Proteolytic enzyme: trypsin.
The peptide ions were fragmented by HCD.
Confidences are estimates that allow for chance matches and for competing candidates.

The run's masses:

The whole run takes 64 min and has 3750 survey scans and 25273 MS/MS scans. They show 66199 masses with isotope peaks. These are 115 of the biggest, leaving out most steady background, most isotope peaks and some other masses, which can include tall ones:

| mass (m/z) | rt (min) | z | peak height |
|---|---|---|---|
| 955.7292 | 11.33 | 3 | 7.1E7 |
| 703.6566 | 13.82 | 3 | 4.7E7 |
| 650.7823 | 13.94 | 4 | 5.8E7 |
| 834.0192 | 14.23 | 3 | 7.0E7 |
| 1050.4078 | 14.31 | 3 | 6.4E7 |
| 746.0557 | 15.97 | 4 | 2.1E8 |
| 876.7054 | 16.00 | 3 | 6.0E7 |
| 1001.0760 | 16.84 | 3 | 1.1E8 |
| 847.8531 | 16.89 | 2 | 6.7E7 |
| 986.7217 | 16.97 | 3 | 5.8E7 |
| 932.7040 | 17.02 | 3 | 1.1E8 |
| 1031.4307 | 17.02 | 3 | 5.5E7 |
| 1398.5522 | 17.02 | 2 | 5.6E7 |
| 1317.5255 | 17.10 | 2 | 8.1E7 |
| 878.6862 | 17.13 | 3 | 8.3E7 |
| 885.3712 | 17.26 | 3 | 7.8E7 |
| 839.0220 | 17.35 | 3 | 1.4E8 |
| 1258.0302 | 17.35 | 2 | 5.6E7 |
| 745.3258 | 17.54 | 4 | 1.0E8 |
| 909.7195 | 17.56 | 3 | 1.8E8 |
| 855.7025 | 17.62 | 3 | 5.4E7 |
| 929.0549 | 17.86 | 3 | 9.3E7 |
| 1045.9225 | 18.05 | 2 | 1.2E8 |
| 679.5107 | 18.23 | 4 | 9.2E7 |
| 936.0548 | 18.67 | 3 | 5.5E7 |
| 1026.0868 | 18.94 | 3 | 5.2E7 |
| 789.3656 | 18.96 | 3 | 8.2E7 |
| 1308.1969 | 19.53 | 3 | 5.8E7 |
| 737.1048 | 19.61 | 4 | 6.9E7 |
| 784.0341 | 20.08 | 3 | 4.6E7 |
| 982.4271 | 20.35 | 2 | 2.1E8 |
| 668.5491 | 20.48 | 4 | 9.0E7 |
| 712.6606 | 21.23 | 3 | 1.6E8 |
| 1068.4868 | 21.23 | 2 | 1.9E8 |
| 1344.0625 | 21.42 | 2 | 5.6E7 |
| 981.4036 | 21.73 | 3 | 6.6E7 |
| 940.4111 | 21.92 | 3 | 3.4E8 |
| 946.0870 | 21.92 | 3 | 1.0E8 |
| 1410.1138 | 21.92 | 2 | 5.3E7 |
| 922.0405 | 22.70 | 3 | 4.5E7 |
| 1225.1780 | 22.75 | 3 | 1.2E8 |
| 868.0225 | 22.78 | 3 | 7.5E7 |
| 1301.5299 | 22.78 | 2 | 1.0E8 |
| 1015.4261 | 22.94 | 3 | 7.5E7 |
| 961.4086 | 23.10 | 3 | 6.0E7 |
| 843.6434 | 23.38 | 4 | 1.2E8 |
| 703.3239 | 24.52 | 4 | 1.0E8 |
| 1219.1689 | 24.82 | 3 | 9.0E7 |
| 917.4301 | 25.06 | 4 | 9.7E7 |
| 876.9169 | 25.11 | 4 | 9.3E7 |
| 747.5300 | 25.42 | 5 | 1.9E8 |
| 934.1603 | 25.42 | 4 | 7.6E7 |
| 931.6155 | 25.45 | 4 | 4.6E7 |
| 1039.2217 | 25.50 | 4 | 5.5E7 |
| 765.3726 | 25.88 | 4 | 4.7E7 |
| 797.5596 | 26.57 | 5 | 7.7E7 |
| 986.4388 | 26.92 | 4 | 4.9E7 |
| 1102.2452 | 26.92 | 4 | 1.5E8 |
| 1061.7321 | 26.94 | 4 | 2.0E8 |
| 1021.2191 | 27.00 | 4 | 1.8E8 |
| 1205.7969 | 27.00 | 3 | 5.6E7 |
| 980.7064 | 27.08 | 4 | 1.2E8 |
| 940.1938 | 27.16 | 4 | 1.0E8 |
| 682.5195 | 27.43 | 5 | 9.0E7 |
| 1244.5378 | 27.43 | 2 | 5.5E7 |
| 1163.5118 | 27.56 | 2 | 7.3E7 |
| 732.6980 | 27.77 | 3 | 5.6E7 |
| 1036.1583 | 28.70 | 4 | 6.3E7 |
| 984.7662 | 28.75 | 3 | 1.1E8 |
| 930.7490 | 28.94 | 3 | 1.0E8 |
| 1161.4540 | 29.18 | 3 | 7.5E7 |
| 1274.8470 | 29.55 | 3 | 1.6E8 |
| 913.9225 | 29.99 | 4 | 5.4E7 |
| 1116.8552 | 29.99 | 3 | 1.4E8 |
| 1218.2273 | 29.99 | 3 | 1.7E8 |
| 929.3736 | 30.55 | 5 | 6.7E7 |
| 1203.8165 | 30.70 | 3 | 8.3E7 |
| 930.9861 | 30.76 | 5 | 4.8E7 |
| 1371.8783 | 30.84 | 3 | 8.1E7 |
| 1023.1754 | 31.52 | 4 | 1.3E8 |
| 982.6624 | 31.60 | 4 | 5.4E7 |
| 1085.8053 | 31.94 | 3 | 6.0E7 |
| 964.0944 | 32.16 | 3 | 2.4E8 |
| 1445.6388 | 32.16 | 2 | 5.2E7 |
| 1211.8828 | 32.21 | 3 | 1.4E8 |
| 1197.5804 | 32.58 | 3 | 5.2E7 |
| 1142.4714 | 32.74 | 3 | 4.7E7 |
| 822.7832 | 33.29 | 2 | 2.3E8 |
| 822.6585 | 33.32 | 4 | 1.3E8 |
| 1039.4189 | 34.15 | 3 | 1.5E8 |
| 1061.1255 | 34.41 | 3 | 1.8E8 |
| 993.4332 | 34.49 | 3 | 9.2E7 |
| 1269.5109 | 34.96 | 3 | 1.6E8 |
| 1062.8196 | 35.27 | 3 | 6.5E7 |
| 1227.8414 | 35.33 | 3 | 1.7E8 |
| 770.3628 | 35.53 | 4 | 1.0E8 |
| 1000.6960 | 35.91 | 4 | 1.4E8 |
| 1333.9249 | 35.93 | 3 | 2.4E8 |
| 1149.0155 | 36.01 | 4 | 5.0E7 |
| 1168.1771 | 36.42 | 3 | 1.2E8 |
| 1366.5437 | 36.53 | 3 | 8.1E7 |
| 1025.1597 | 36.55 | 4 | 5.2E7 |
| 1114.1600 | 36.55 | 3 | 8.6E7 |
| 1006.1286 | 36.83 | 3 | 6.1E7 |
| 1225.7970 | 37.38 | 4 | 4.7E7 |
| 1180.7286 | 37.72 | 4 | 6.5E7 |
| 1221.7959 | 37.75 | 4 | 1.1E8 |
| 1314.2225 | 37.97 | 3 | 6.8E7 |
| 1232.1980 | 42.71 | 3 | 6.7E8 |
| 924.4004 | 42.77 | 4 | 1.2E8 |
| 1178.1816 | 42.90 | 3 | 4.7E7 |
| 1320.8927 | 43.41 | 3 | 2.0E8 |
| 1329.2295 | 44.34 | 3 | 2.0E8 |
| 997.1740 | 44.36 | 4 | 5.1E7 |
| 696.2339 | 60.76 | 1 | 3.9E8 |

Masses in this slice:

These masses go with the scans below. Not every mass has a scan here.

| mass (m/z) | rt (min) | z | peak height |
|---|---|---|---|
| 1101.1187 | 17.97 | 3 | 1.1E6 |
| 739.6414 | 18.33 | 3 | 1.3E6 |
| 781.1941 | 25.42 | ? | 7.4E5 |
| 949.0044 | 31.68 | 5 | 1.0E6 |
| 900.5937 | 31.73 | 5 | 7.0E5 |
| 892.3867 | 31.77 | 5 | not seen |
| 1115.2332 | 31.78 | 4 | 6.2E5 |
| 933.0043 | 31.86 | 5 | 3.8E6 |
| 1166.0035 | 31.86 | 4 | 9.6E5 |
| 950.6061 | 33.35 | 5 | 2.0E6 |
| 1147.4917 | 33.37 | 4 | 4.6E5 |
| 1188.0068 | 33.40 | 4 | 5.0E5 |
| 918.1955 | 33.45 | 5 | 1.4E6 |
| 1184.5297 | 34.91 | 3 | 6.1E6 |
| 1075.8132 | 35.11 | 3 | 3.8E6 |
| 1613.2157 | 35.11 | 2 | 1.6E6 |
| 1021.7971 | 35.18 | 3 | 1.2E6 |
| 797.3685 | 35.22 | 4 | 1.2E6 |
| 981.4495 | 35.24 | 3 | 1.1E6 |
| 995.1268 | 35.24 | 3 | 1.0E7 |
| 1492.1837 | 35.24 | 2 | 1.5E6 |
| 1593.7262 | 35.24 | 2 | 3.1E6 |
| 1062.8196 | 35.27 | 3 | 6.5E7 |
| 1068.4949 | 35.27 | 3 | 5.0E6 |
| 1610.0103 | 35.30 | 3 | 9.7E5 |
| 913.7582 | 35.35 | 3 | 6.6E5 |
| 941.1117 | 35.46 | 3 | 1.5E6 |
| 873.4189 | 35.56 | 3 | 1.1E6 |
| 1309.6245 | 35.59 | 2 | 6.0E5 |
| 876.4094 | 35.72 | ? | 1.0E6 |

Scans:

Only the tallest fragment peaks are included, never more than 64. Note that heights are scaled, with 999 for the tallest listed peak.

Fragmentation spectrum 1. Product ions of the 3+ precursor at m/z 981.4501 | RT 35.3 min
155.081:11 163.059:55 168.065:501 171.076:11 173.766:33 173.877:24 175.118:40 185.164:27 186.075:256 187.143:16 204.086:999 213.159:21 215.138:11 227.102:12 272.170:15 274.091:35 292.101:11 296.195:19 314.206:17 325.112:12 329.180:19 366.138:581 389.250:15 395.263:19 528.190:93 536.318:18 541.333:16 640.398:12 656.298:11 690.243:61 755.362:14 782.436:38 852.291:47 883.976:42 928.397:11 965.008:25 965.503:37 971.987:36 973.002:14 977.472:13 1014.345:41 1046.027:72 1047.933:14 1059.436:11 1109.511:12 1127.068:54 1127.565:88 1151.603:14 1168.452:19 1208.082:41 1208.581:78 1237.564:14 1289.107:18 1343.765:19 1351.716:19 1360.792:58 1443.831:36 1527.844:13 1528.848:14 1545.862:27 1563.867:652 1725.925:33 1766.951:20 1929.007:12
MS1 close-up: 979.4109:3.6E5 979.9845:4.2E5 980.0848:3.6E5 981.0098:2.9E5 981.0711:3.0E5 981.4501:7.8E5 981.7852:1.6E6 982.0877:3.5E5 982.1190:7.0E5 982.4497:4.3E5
Peak assignments:
y1 +R	175.12
y3 +TL	389.25
y4 +F	536.32
b2 +VI	213.16
b3 +T	314.21
b5 +VQ	541.33
b6 +V	640.40
b3-H2O	296.20
b4-H2O	395.26
a2	185.16
HexNAc-2H2O	168.07
HexNAc-H2O	186.08
HexNAc	204.09
HexHexNAc	366.14
Hex2HexNAc	528.19
Y1 2+	782.44
Y2 2+	883.98
Y3 2+	965.01
Y4 2+	1046.03
Y0	1360.79
Y1	1563.87
Y2	1766.95
Y3	1929.01
internal IT-CO	187.14
internal IT	215.14
internal TVQ	329.18
Y3 2+ 13C	965.50
Interpretation: VITVQVANFTLR with an N-glycan of about 1582 Da, composition not settled (90%)

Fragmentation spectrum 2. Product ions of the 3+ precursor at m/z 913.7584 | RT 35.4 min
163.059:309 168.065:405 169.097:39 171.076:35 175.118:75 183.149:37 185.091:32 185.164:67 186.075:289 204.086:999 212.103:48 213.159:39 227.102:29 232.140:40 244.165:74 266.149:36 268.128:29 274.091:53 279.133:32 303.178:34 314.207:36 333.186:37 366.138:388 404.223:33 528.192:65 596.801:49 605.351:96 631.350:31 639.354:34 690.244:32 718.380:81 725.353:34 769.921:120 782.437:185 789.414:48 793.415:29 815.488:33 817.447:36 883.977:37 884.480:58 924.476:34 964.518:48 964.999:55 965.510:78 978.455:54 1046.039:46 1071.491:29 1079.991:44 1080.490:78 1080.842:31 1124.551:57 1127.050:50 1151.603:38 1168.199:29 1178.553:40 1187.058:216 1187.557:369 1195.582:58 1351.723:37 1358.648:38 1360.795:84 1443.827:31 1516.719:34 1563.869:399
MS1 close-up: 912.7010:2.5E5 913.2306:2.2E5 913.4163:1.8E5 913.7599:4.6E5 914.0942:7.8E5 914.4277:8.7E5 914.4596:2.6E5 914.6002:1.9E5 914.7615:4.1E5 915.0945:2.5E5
Peak assignments:
y1 +R	175.12
b2 +VI	213.16
b3 +T	314.21
a2	185.16
HexNAc-2H2O	168.07
HexNAc-H2O	186.08
HexNAc	204.09
HexHexNAc	366.14
Hex2HexNAc	528.19
Y1 2+	782.44
Y2 2+	883.98
Y3 2+	965.00
Y4 2+	1046.04
Y5 2+	1127.05
Y0	1360.80
Y1	1563.87
Y2 2+ 13C	884.48
Interpretation: VITVQVANFTLR plus an N-glycan near 1378 Da; its composition is open (90%)

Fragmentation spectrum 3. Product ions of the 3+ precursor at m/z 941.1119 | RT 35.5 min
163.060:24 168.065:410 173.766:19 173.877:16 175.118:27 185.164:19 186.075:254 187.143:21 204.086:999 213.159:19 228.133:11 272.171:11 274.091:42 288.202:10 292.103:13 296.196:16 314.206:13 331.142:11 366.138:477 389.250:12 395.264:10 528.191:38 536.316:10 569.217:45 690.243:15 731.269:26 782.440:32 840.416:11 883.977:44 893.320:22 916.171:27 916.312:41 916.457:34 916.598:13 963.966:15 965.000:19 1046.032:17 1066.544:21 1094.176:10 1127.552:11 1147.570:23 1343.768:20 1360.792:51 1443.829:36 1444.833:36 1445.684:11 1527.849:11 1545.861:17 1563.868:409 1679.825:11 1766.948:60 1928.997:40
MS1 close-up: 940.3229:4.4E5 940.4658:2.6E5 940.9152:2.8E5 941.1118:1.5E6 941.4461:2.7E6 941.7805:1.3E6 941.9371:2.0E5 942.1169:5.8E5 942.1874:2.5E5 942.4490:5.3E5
Peak assignments:
y1 +R	175.12
y2 +L	288.20
y3 +T	389.25
y4 +F	536.32
b2 +VI	213.16
b3 +T	314.21
b3-H2O	296.20
b4-H2O	395.26
a2	185.16
HexNAc-2H2O	168.07
HexNAc-H2O	186.08
HexNAc	204.09
HexHexNAc	366.14
Hex2HexNAc	528.19
Y1 2+	782.44
Y2 2+	883.98
Y3 2+	965.00
Y4 2+	1046.03
Y0	1360.79
Y1	1563.87
Y2	1766.95
Y3	1929.00
internal VQ	228.13
Interpretation: VITVQVANFTLR plus an N-glycan near 1461 Da; its composition is open (90%)

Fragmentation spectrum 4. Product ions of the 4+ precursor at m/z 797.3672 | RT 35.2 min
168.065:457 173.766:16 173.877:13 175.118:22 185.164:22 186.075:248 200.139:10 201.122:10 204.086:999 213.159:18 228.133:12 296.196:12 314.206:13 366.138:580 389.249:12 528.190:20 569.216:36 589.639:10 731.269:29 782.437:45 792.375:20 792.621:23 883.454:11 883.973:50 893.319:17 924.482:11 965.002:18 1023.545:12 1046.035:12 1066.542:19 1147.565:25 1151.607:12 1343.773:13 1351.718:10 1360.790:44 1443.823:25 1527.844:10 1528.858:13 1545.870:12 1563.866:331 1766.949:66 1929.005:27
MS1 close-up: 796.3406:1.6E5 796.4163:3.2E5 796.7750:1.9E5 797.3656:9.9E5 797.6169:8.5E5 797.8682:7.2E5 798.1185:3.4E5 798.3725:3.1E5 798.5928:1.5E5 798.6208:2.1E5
Peak assignments:
y1 +R	175.12
y3 +TL	389.25
b2 +VI	213.16
b3 +T	314.21
b3-H2O	296.20
a2	185.16
HexNAc-2H2O	168.07
HexNAc-H2O	186.08
HexNAc	204.09
HexHexNAc	366.14
Hex2HexNAc	528.19
Y1 2+	782.44
Y2 2+	883.97
Y3 2+	965.00
Y4 2+	1046.04
Y0	1360.79
Y1	1563.87
Y2	1766.95
Y3	1929.01
internal VQ-CO	200.14
internal TV	201.12
internal VQ	228.13
Interpretation: VITVQVAN(+1825.66)FTLR (90%)

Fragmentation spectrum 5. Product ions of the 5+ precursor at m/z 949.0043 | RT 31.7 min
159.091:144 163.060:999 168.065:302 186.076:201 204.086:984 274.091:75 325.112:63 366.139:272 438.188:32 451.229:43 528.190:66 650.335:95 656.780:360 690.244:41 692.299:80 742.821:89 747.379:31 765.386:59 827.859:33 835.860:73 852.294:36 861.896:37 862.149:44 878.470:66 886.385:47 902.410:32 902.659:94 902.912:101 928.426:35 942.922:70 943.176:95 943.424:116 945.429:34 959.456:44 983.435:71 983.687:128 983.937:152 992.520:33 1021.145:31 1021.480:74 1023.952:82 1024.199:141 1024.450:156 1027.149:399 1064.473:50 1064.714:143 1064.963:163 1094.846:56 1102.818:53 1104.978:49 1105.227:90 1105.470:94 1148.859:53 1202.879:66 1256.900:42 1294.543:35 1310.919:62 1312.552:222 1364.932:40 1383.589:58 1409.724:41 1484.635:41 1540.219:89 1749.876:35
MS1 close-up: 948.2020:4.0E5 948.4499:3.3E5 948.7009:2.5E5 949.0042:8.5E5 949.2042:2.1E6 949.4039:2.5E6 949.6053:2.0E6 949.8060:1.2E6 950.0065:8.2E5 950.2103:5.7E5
Peak assignments:
y6	650.34
y8 +YD	928.43
y12	1312.55
y12 2+	656.78
y12 3+	438.19
y13 +A	1383.59
y13 2+	692.30
y14 +T	1484.64
y14 2+	742.82
y15 2+ +W	835.86
y16 2+ +T	886.39
y17 2+ +L	942.92
b4	451.23
b8	765.39
b9 +I	878.47
b10 +N	992.52
y12-H2O	1294.54
HexNAc-2H2O	168.07
HexNAc-H2O	186.08
HexNAc	204.09
HexHexNAc	366.14
Hex2HexNAc	528.19
Y3 4+	861.90
Y4 4+	902.41
Y0 3+	959.46
Y1 3+	1027.15
Y2 3+	1094.85
Y3 3+	1148.86
Y4 3+	1202.88
Y5 3+	1256.90
Y1 2+	1540.22
Imm-W	159.09
Y3 4+ 13C	862.15
Y4 4+ 13C	902.66
Y4 4+ 13C2	902.91
y17 2+ 13C	943.42
Interpretation: AEIHGGSLINLTWTAPGDDYDHGTAHK carrying about 1865 Da of N-glycan of unsettled composition (90%)

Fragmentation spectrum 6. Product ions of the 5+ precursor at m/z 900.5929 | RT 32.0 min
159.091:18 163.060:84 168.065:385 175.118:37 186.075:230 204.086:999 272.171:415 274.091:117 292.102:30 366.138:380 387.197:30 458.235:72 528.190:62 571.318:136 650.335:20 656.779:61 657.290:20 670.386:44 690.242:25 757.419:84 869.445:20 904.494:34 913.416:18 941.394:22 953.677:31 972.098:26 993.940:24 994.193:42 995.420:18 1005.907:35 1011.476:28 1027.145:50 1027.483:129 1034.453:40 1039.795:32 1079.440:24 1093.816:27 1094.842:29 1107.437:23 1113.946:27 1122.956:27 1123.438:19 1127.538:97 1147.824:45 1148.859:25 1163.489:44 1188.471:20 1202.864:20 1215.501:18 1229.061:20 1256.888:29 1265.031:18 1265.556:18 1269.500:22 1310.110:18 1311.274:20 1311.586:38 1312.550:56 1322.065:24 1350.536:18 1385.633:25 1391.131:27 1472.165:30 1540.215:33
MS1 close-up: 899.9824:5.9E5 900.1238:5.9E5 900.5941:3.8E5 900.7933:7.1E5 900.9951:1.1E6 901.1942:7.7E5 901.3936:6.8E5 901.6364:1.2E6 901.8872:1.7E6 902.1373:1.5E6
Peak assignments: nothing assigned
Interpretation: no confident match

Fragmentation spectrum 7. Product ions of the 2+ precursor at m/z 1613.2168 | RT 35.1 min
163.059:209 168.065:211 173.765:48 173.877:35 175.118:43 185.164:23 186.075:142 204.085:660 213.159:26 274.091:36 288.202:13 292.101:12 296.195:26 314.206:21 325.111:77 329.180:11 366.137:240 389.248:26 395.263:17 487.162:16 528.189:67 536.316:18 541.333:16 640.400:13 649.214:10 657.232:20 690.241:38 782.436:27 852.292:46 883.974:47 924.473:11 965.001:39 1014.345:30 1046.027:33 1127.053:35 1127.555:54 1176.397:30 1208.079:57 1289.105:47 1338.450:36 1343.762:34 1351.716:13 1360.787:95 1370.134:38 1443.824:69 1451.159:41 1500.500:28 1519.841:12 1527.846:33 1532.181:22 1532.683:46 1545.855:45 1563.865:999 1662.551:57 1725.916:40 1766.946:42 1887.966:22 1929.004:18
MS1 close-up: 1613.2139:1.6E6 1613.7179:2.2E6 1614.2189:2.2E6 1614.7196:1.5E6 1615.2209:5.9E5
Peak assignments:
y1 +R	175.12
y2 +L	288.20
y3 +T	389.25
y4 +F	536.32
b2 +VI	213.16
b3 +T	314.21
b5 +VQ	541.33
b6 +V	640.40
b3-H2O	296.20
b4-H2O	395.26
a2	185.16
HexNAc-2H2O	168.07
HexNAc-H2O	186.08
HexNAc	204.09
HexHexNAc	366.14
Hex2HexNAc	528.19
Y1 2+	782.44
Y2 2+	883.97
Y3 2+	965.00
Y4 2+	1046.03
Y5 2+	1127.05
Y0	1360.79
Y1	1563.87
Y2	1766.95
Y3	1929.00
internal TVQ	329.18
Y5 2+ 13C	1127.56
Interpretation: VITVQVANFTLR carrying about 1865 Da of N-glycan of unsettled composition (90%)

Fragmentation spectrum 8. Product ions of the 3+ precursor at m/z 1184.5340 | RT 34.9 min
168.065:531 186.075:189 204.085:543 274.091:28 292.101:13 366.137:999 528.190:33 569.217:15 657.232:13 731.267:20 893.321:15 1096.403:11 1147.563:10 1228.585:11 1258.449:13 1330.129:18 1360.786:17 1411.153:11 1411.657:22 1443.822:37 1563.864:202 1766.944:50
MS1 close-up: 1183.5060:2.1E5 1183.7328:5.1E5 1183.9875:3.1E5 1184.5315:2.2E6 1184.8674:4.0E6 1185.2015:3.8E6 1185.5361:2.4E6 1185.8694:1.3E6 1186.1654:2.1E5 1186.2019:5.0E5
Peak assignments: nothing assigned
Interpretation: no confident match

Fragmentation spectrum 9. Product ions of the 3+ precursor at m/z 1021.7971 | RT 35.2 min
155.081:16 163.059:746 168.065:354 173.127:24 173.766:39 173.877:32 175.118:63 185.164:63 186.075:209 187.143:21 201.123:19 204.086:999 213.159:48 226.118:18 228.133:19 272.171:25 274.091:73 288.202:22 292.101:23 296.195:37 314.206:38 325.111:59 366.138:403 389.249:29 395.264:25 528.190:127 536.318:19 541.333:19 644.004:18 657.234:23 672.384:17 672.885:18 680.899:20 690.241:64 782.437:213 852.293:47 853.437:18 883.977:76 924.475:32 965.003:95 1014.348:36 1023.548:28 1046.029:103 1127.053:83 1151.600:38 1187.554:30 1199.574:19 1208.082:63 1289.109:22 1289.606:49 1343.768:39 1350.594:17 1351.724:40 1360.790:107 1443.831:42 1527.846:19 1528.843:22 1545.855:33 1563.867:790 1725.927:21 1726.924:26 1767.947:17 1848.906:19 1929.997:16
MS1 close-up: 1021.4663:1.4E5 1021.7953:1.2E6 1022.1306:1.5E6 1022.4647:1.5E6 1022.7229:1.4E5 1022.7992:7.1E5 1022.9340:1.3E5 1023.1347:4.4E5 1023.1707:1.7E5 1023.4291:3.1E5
Peak assignments:
y1 +R	175.12
y2 +L	288.20
y3 +T	389.25
y4 +F	536.32
b2 +VI	213.16
b3 +T	314.21
b5 +VQ	541.33
b3-H2O	296.20
b4-H2O	395.26
a2	185.16
HexNAc-2H2O	168.07
HexNAc-H2O	186.08
HexNAc	204.09
HexHexNAc	366.14
Hex2HexNAc	528.19
Y0 2+	680.90
Y1 2+	782.44
Y2 2+	883.98
Y3 2+	965.00
Y4 2+	1046.03
Y5 2+	1127.05
Y0	1360.79
Y1	1563.87
internal TV-CO	173.13
internal TV	201.12
internal VQ	228.13
Interpretation: VITVQVANFTLR carrying about 1703 Da of N-glycan of unsettled composition (90%)

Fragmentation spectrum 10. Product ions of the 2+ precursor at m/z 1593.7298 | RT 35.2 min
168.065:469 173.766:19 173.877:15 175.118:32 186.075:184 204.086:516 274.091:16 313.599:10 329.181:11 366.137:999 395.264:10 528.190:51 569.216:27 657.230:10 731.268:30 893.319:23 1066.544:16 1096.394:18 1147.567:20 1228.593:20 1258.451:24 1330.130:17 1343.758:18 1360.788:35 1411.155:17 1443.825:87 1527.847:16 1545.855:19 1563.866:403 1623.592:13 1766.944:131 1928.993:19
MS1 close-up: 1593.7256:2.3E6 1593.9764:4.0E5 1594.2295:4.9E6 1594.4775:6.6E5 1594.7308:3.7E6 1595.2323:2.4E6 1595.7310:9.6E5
Peak assignments: nothing assigned
Interpretation: unassigned

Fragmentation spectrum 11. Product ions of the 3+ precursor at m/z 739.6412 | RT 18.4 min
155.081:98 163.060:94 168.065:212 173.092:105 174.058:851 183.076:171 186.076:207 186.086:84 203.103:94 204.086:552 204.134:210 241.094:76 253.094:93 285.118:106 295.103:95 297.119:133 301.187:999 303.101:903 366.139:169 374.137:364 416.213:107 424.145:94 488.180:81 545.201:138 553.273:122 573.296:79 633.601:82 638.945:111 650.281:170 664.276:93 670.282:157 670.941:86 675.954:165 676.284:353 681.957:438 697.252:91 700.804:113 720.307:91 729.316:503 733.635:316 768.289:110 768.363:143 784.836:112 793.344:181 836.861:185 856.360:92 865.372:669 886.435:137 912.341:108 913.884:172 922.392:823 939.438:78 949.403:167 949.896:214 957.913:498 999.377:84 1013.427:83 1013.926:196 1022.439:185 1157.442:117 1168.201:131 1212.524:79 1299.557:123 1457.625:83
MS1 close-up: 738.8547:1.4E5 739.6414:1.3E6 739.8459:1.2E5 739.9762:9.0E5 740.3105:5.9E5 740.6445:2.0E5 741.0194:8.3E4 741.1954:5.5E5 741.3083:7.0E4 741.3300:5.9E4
Peak assignments:
y2 +GK	204.13
y3 +P	301.19
y4 +D	416.21
y5 +H	553.27
y7 +SQ	768.36
y12	1212.52
y13 +S	1299.56
y13 2+	650.28
y14 2+ +T	700.80
y15 +G	1457.63
y15 2+	729.32
y16 2+ +Q	793.34
y17 2+ +S	836.86
y18 2+ +G	865.37
y19 2+ +N	922.39
y20 2+ +A	957.91
y20 3+	638.95
y21 2+ +E	1022.44
y21 3+	681.96
b1 +(+42.01)-M	174.06
b2 +E	303.10
b3 +A	374.14
b4 +N	488.18
b5 +G	545.20
y15-H2O 2+	720.31
y16-NH3 2+	784.84
y18-H2O 2+	856.36
y19-NH3 2+	913.88
y20-NH3 2+	949.40
y21-H2O 2+	1013.43
y21-NH3 2+	1013.93
precursor-H2O 3+	733.64
internal PG	155.08
internal AN	186.09
internal HD	253.09
y20-NH3 2+ 13C	949.90
Interpretation: (+42.01)-MEANGSQGTSGSANDSQHDPGK (99%)

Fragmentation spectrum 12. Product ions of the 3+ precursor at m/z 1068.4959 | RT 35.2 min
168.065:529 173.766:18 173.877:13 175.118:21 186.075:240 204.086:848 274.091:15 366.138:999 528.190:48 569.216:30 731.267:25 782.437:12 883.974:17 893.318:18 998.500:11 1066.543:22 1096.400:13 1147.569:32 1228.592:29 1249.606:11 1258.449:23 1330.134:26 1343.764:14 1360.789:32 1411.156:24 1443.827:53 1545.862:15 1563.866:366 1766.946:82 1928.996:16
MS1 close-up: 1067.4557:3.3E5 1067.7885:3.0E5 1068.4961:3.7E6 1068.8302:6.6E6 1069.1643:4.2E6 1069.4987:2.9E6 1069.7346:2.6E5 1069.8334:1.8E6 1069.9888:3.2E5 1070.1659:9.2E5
Peak assignments: nothing assigned
Interpretation: none found

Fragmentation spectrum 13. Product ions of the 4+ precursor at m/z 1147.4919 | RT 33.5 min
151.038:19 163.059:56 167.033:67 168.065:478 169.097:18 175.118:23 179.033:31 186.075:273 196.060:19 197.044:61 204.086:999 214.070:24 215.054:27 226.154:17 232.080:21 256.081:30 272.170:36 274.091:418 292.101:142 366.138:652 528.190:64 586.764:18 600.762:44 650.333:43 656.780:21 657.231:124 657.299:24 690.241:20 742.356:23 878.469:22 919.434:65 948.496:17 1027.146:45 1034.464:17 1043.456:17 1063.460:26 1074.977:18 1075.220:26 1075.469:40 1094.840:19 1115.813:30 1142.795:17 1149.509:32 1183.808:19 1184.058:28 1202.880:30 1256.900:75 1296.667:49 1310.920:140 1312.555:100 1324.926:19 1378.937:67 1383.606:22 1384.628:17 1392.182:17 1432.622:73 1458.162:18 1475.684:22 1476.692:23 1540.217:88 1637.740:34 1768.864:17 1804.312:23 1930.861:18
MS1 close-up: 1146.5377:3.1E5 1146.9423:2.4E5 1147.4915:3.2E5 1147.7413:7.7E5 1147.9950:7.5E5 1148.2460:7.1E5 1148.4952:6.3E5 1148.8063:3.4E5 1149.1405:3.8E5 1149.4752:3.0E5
Peak assignments:
y6	650.33
y9 +DYD	1043.46
y12 +PGD	1312.56
y12 2+	656.78
y13 +A	1383.61
y20 3+	742.36
b9	878.47
HexNAc-2H2O	168.07
HexNAc-H2O	186.08
HexNAc	204.09
NeuAc-H2O	274.09
NeuAc	292.10
HexHexNAc	366.14
Hex2HexNAc	528.19
HexHexNAcNeuAc	657.23
Y1 3+	1027.15
Y2 3+	1094.84
Y4 3+	1202.88
Y5 3+	1256.90
Y1 2+	1540.22
internal AP	169.10
Interpretation: AEIHGGSLIN(+1710.60)LTWTAPGDDYDHGTAHK (90%)

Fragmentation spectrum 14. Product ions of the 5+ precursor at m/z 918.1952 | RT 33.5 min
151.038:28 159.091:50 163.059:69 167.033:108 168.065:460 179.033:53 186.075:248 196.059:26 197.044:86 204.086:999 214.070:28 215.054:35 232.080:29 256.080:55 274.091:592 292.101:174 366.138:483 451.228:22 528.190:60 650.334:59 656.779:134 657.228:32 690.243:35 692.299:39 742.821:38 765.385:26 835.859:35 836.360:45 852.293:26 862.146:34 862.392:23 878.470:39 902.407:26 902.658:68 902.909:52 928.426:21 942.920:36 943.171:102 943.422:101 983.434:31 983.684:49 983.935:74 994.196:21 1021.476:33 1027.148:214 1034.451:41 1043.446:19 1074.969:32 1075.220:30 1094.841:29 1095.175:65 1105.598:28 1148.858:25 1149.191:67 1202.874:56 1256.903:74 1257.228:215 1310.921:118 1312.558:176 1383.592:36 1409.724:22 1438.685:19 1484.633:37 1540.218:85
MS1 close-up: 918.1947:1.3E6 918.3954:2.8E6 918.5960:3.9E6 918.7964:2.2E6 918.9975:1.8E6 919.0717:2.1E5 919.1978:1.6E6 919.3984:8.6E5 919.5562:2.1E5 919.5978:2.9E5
Peak assignments:
y6	650.33
y8 +YD	928.43
y9 +D	1043.45
y12 +PGD	1312.56
y12 2+	656.78
y13 +A	1383.59
y13 2+	692.30
y14 +T	1484.63
y14 2+	742.82
y15 2+ +W	835.86
y17 2+ +LT	942.92
b4	451.23
b8	765.39
b9 +I	878.47
b11 +NL	1105.60
HexNAc-2H2O	168.07
HexNAc-H2O	186.08
HexNAc	204.09
NeuAc-H2O	274.09
NeuAc	292.10
HexHexNAc	366.14
Hex2HexNAc	528.19
HexHexNAcNeuAc	657.23
Y4 4+	902.41
Y1 3+	1027.15
Y2 3+	1094.84
Y3 3+	1148.86
Y4 3+	1202.87
Y5 3+	1256.90
Y0 2+	1438.69
Y1 2+	1540.22
Imm-W	159.09
y15 2+ 13C	836.36
Y4 4+ 13C	902.66
Y4 4+ 13C2	902.91
Y2 3+ 13C	1095.18
Y3 3+ 13C	1149.19
Y5 3+ 13C	1257.23
Interpretation: AEIHGGSLIN(+1710.60)LTWTAPGDDYDHGTAHK (90%)

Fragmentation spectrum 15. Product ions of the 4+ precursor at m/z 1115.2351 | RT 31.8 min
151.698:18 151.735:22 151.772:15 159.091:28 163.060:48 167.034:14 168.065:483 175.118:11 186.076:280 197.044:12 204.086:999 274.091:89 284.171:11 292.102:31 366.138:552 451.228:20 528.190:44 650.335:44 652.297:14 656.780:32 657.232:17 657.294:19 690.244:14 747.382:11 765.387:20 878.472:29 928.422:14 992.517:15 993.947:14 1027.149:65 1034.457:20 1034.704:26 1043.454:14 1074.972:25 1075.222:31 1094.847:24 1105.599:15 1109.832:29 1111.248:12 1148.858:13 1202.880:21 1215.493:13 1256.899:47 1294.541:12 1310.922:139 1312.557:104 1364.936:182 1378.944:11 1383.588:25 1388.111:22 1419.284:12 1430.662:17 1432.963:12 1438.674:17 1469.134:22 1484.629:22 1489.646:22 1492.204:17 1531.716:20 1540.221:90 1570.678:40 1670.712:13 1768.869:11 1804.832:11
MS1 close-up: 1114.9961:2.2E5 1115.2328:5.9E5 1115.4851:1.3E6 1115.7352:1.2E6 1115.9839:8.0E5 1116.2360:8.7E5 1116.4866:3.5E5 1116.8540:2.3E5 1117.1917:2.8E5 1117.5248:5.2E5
Peak assignments:
y2 +HK	284.17
y6	650.34
y8 +YD	928.42
y9 +D	1043.45
y11 +GD	1215.49
y12 +P	1312.56
y12 2+	656.78
y13 +A	1383.59
y14 +T	1484.63
y15 +W	1670.71
b4	451.23
b7 +GGS	652.30
b8 +L	765.39
b9 +I	878.47
b10 +N	992.52
b11 +L	1105.60
b14 2+ +TWT	747.38
y12-H2O	1294.54
HexNAc-2H2O	168.07
HexNAc-H2O	186.08
HexNAc	204.09
HexHexNAc	366.14
Hex2HexNAc	528.19
Y1 3+	1027.15
Y2 3+	1094.85
Y3 3+	1148.86
Y4 3+	1202.88
Y5 3+	1256.90
Y0 2+	1438.67
Y1 2+	1540.22
Imm-W	159.09
Interpretation: AEIHGGSLINLTWTAPGDDYDHGTAHK, glycosylated (about 1582 Da of glycan, composition uncertain) (90%)

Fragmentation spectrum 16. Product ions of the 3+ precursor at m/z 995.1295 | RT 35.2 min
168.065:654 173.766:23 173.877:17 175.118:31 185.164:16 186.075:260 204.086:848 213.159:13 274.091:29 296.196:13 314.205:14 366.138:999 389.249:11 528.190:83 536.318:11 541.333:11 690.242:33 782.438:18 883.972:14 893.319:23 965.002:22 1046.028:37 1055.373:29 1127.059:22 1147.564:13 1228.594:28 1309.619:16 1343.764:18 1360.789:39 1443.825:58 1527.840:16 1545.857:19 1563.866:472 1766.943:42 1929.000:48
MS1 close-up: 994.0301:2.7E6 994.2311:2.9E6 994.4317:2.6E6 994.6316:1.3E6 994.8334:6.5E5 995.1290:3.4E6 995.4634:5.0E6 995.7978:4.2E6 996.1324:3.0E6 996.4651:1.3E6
Peak assignments:
y1 +R	175.12
y3 +TL	389.25
y4 +F	536.32
b2 +VI	213.16
b3 +T	314.21
b5 +VQ	541.33
b3-H2O	296.20
a2	185.16
HexNAc-2H2O	168.07
HexNAc-H2O	186.08
HexNAc	204.09
HexHexNAc	366.14
Hex2HexNAc	528.19
Y1 2+	782.44
Y2 2+	883.97
Y3 2+	965.00
Y4 2+	1046.03
Y5 2+	1127.06
Y0	1360.79
Y1	1563.87
Y2	1766.94
Y3	1929.00
Interpretation: VITVQVAN(+1622.58)FTLR (90%)

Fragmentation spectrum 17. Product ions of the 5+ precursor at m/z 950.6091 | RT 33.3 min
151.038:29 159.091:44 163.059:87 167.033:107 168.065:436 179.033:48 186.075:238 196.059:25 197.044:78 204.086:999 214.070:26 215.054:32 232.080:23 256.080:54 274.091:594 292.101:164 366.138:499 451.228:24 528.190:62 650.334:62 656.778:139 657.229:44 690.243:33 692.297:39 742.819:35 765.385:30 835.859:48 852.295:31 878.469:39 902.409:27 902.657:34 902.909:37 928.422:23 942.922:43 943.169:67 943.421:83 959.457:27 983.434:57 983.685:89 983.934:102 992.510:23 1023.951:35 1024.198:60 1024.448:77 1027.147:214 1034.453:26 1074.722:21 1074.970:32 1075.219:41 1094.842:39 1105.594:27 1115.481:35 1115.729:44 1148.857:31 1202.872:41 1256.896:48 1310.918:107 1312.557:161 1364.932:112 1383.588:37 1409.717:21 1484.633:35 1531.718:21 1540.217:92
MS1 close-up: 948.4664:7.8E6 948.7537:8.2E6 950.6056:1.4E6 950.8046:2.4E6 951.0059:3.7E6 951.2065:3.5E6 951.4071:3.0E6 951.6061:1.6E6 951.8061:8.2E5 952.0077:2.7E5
Peak assignments:
y6	650.33
y8 +YD	928.42
y12	1312.56
y12 2+	656.78
y13 +A	1383.59
y13 2+	692.30
y14 +T	1484.63
y14 2+	742.82
y15 2+ +W	835.86
y17 2+ +LT	942.92
b4	451.23
b8	765.39
b9 +I	878.47
b10 +N	992.51
b11 +L	1105.59
HexNAc-2H2O	168.07
HexNAc-H2O	186.08
HexNAc	204.09
NeuAc-H2O	274.09
NeuAc	292.10
HexHexNAc	366.14
Hex2HexNAc	528.19
HexHexNAcNeuAc	657.23
Y4 4+	902.41
Y0 3+	959.46
Y1 3+	1027.15
Y2 3+	1094.84
Y3 3+	1148.86
Y4 3+	1202.87
Y5 3+	1256.90
Y1 2+	1540.22
Imm-W	159.09
Y4 4+ 13C	902.66
Y4 4+ 13C2	902.91
y17 2+ 13C	943.42
Interpretation: AEIHGGSLIN(+1872.65)LTWTAPGDDYDHGTAHK (90%)

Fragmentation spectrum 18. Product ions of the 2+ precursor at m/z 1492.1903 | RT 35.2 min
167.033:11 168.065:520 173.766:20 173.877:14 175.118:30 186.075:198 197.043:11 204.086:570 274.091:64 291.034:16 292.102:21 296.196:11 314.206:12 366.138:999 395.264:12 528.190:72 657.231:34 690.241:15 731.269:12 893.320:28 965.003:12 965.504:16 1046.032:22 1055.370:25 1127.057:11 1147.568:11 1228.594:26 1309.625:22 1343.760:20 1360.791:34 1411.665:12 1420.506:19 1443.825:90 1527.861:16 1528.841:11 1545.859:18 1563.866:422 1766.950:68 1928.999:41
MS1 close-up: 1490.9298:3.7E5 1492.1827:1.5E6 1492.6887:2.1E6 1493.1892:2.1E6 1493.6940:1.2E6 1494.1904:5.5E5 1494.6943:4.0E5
Peak assignments: nothing assigned
Interpretation: no confident match

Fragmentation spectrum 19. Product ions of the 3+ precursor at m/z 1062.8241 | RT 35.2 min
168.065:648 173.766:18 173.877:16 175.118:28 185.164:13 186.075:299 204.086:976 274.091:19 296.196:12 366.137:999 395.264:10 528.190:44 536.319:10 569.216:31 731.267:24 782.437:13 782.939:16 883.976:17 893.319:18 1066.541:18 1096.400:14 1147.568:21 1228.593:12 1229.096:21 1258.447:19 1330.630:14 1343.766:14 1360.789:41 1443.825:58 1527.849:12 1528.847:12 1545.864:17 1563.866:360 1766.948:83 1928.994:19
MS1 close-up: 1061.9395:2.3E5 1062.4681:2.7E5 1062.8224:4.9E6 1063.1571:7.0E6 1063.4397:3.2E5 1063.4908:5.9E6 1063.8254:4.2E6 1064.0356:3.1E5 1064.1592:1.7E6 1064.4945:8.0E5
Peak assignments: nothing assigned
Interpretation: no reliable match

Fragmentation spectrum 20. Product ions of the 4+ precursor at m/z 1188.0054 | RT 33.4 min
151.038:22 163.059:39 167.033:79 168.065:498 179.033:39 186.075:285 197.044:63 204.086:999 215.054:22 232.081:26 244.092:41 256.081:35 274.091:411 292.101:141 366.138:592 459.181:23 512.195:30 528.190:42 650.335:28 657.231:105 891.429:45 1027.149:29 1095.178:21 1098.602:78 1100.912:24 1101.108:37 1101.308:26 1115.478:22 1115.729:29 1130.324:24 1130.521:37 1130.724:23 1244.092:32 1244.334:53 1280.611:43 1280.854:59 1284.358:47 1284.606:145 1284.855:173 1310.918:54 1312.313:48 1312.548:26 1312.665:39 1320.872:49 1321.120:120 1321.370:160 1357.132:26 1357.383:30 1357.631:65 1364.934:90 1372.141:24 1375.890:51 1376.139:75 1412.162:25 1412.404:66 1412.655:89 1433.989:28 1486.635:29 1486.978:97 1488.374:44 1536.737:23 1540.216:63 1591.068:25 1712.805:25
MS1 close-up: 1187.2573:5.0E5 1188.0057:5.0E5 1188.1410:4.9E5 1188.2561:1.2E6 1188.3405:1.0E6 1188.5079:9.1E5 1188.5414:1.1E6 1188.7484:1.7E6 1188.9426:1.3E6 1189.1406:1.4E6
Peak assignments: nothing assigned
Interpretation: not identified

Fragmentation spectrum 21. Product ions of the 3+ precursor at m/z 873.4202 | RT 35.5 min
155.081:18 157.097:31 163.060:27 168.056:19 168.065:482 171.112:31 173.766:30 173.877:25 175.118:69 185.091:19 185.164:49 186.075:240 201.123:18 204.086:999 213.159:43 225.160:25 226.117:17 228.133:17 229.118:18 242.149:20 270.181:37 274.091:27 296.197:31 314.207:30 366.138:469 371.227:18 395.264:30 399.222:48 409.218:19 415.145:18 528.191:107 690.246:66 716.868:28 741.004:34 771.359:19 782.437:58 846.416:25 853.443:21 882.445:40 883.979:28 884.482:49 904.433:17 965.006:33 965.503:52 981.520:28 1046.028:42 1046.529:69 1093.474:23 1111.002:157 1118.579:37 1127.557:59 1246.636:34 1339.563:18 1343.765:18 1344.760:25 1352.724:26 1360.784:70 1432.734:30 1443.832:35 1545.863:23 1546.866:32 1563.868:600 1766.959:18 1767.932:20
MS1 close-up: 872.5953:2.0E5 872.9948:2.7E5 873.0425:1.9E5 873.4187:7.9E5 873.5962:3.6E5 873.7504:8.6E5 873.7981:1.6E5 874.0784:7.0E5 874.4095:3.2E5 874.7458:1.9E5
Peak assignments:
y1 +R	175.12
b2 +VI	213.16
b3 +T	314.21
b3-H2O	296.20
b4-H2O	395.26
a2	185.16
HexNAc-2H2O	168.07
HexNAc-H2O	186.08
HexNAc	204.09
HexHexNAc	366.14
Hex2HexNAc	528.19
Y1 2+	782.44
Y2 2+	883.98
Y3 2+	965.01
Y4 2+	1046.03
Y0	1360.78
Y1	1563.87
Y2	1766.96
internal VA	171.11
internal TV	201.12
internal VQ	228.13
Y2 2+ 13C	884.48
Y3 2+ 13C	965.50
Y4 2+ 13C	1046.53
Interpretation: VITVQVAN(+1257.45)FTLR (90%)

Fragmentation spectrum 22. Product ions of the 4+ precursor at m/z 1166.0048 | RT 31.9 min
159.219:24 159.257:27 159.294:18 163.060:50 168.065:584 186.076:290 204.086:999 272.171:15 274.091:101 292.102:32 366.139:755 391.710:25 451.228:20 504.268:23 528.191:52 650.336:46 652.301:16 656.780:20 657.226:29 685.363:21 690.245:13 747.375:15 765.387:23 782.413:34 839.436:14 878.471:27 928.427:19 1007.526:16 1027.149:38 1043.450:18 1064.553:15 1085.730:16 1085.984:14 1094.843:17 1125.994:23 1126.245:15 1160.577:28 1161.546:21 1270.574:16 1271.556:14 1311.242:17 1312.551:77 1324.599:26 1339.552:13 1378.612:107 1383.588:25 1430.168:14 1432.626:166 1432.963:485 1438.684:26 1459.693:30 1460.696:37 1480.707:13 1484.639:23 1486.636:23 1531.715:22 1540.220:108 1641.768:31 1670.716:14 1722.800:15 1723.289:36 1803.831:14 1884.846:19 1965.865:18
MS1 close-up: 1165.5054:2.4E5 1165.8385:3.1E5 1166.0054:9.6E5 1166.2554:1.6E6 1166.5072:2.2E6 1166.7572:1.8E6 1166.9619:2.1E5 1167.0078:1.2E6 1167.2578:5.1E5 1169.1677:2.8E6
Peak assignments:
y6	650.34
y8 +YD	928.43
y9 +D	1043.45
y12 +PGD	1312.55
y12 2+	656.78
y13 +A	1383.59
y14 +T	1484.64
y15 +W	1670.72
y17 +LT	1884.85
b4	451.23
b7 +GGS	652.30
b8 +L	765.39
b9 +I	878.47
b8-H2O	747.38
HexNAc-2H2O	168.07
HexNAc-H2O	186.08
HexNAc	204.09
HexHexNAc	366.14
Hex2HexNAc	528.19
Y1 3+	1027.15
Y2 3+	1094.84
Y0 2+	1438.68
Y1 2+	1540.22
Y2 2+	1641.77
Y3 2+	1722.80
Y3 2+ 13C	1723.29
Interpretation: AEIHGGSLINLTWTAPGDDYDHGTAHK plus an N-glycan near 1785 Da; its composition is open (90%)

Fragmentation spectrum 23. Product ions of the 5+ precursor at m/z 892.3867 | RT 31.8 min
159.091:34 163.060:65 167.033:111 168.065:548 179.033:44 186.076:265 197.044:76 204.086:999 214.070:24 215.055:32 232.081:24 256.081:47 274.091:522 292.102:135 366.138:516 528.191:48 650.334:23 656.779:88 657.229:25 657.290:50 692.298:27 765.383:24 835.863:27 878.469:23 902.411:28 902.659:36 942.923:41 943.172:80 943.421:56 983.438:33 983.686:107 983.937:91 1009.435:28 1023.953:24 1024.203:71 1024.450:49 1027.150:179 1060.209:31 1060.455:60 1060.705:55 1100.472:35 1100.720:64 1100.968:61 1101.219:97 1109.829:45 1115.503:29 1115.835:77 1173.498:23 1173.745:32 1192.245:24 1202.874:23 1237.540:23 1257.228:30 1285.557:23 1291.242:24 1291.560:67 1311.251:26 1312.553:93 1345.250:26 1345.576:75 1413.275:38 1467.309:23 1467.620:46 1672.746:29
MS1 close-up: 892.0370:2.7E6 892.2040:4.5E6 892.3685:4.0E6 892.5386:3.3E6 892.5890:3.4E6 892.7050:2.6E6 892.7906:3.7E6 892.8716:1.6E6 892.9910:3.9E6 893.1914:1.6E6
Peak assignments:
y6	650.33
y12	1312.55
y12 2+	656.78
y13 2+ +A	692.30
y15 2+ +WT	835.86
y17 2+ +LT	942.92
b8	765.38
b9 +I	878.47
y14-NH3	1467.62
HexNAc-2H2O	168.07
HexNAc-H2O	186.08
HexNAc	204.09
HexHexNAc	366.14
Hex2HexNAc	528.19
Y4 4+	902.41
Y1 3+	1027.15
Y4 3+	1202.87
Imm-W	159.09
Y4 4+ 13C	902.66
y17 2+ 13C	943.42
Interpretation: AEIHGGSLINLTWTAPGDDYDHGTAHK carrying about 1582 Da of N-glycan of unsettled composition (90%)

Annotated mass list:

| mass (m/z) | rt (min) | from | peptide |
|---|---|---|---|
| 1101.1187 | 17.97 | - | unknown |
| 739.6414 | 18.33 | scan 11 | (+42.01)-MEANGSQGTSGSANDSQHDPGK |
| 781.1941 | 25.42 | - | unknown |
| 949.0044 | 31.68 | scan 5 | AEIHGGSLINLTWTAPGDDYDHGTAHK, glycosylated (about 1865 Da of glycan, composition uncertain) |
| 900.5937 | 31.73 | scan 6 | unknown |
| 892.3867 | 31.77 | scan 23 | AEIHGGSLINLTWTAPGDDYDHGTAHK carrying about 1582 Da of N-glycan of unsettled composition |
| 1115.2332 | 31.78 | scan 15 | AEIHGGSLINLTWTAPGDDYDHGTAHK with an N-glycan of about 1582 Da, composition not settled |
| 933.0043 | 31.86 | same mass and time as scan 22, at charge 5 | AEIHGGSLINLTWTAPGDDYDHGTAHK, glycosylated (about 1785 Da of glycan, composition uncertain) |
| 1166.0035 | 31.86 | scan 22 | AEIHGGSLINLTWTAPGDDYDHGTAHK carrying about 1785 Da of N-glycan of unsettled composition |
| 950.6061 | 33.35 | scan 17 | AEIHGGSLIN(+1872.65)LTWTAPGDDYDHGTAHK |
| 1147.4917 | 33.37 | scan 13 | AEIHGGSLIN(+1710.60)LTWTAPGDDYDHGTAHK |
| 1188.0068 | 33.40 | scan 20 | unknown |
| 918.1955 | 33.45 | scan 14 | AEIHGGSLIN(+1710.60)LTWTAPGDDYDHGTAHK |
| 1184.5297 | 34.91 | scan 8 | unknown |
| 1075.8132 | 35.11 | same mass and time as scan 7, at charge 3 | VITVQVANFTLR, glycosylated (about 1865 Da of glycan, composition uncertain) |
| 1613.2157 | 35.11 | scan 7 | VITVQVANFTLR, glycosylated (about 1865 Da of glycan, composition uncertain) |
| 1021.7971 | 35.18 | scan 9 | VITVQVANFTLR with an N-glycan of about 1703 Da, composition not settled |
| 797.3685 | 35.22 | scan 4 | VITVQVAN(+1825.66)FTLR |
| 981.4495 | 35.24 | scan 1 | VITVQVANFTLR plus an N-glycan near 1582 Da; its composition is open |
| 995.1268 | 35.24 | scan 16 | VITVQVAN(+1622.58)FTLR |
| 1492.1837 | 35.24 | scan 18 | unknown |
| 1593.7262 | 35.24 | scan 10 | unknown |
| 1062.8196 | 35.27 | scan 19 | unknown |
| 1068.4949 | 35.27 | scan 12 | unknown |
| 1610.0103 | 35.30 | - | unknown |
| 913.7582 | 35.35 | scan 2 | VITVQVANFTLR, glycosylated (about 1378 Da of glycan, composition uncertain) |
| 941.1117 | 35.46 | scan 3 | VITVQVANFTLR carrying about 1461 Da of N-glycan of unsettled composition |
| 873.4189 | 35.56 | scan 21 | VITVQVAN(+1257.45)FTLR |
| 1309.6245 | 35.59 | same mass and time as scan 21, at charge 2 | VITVQVAN(+1257.45)FTLR |
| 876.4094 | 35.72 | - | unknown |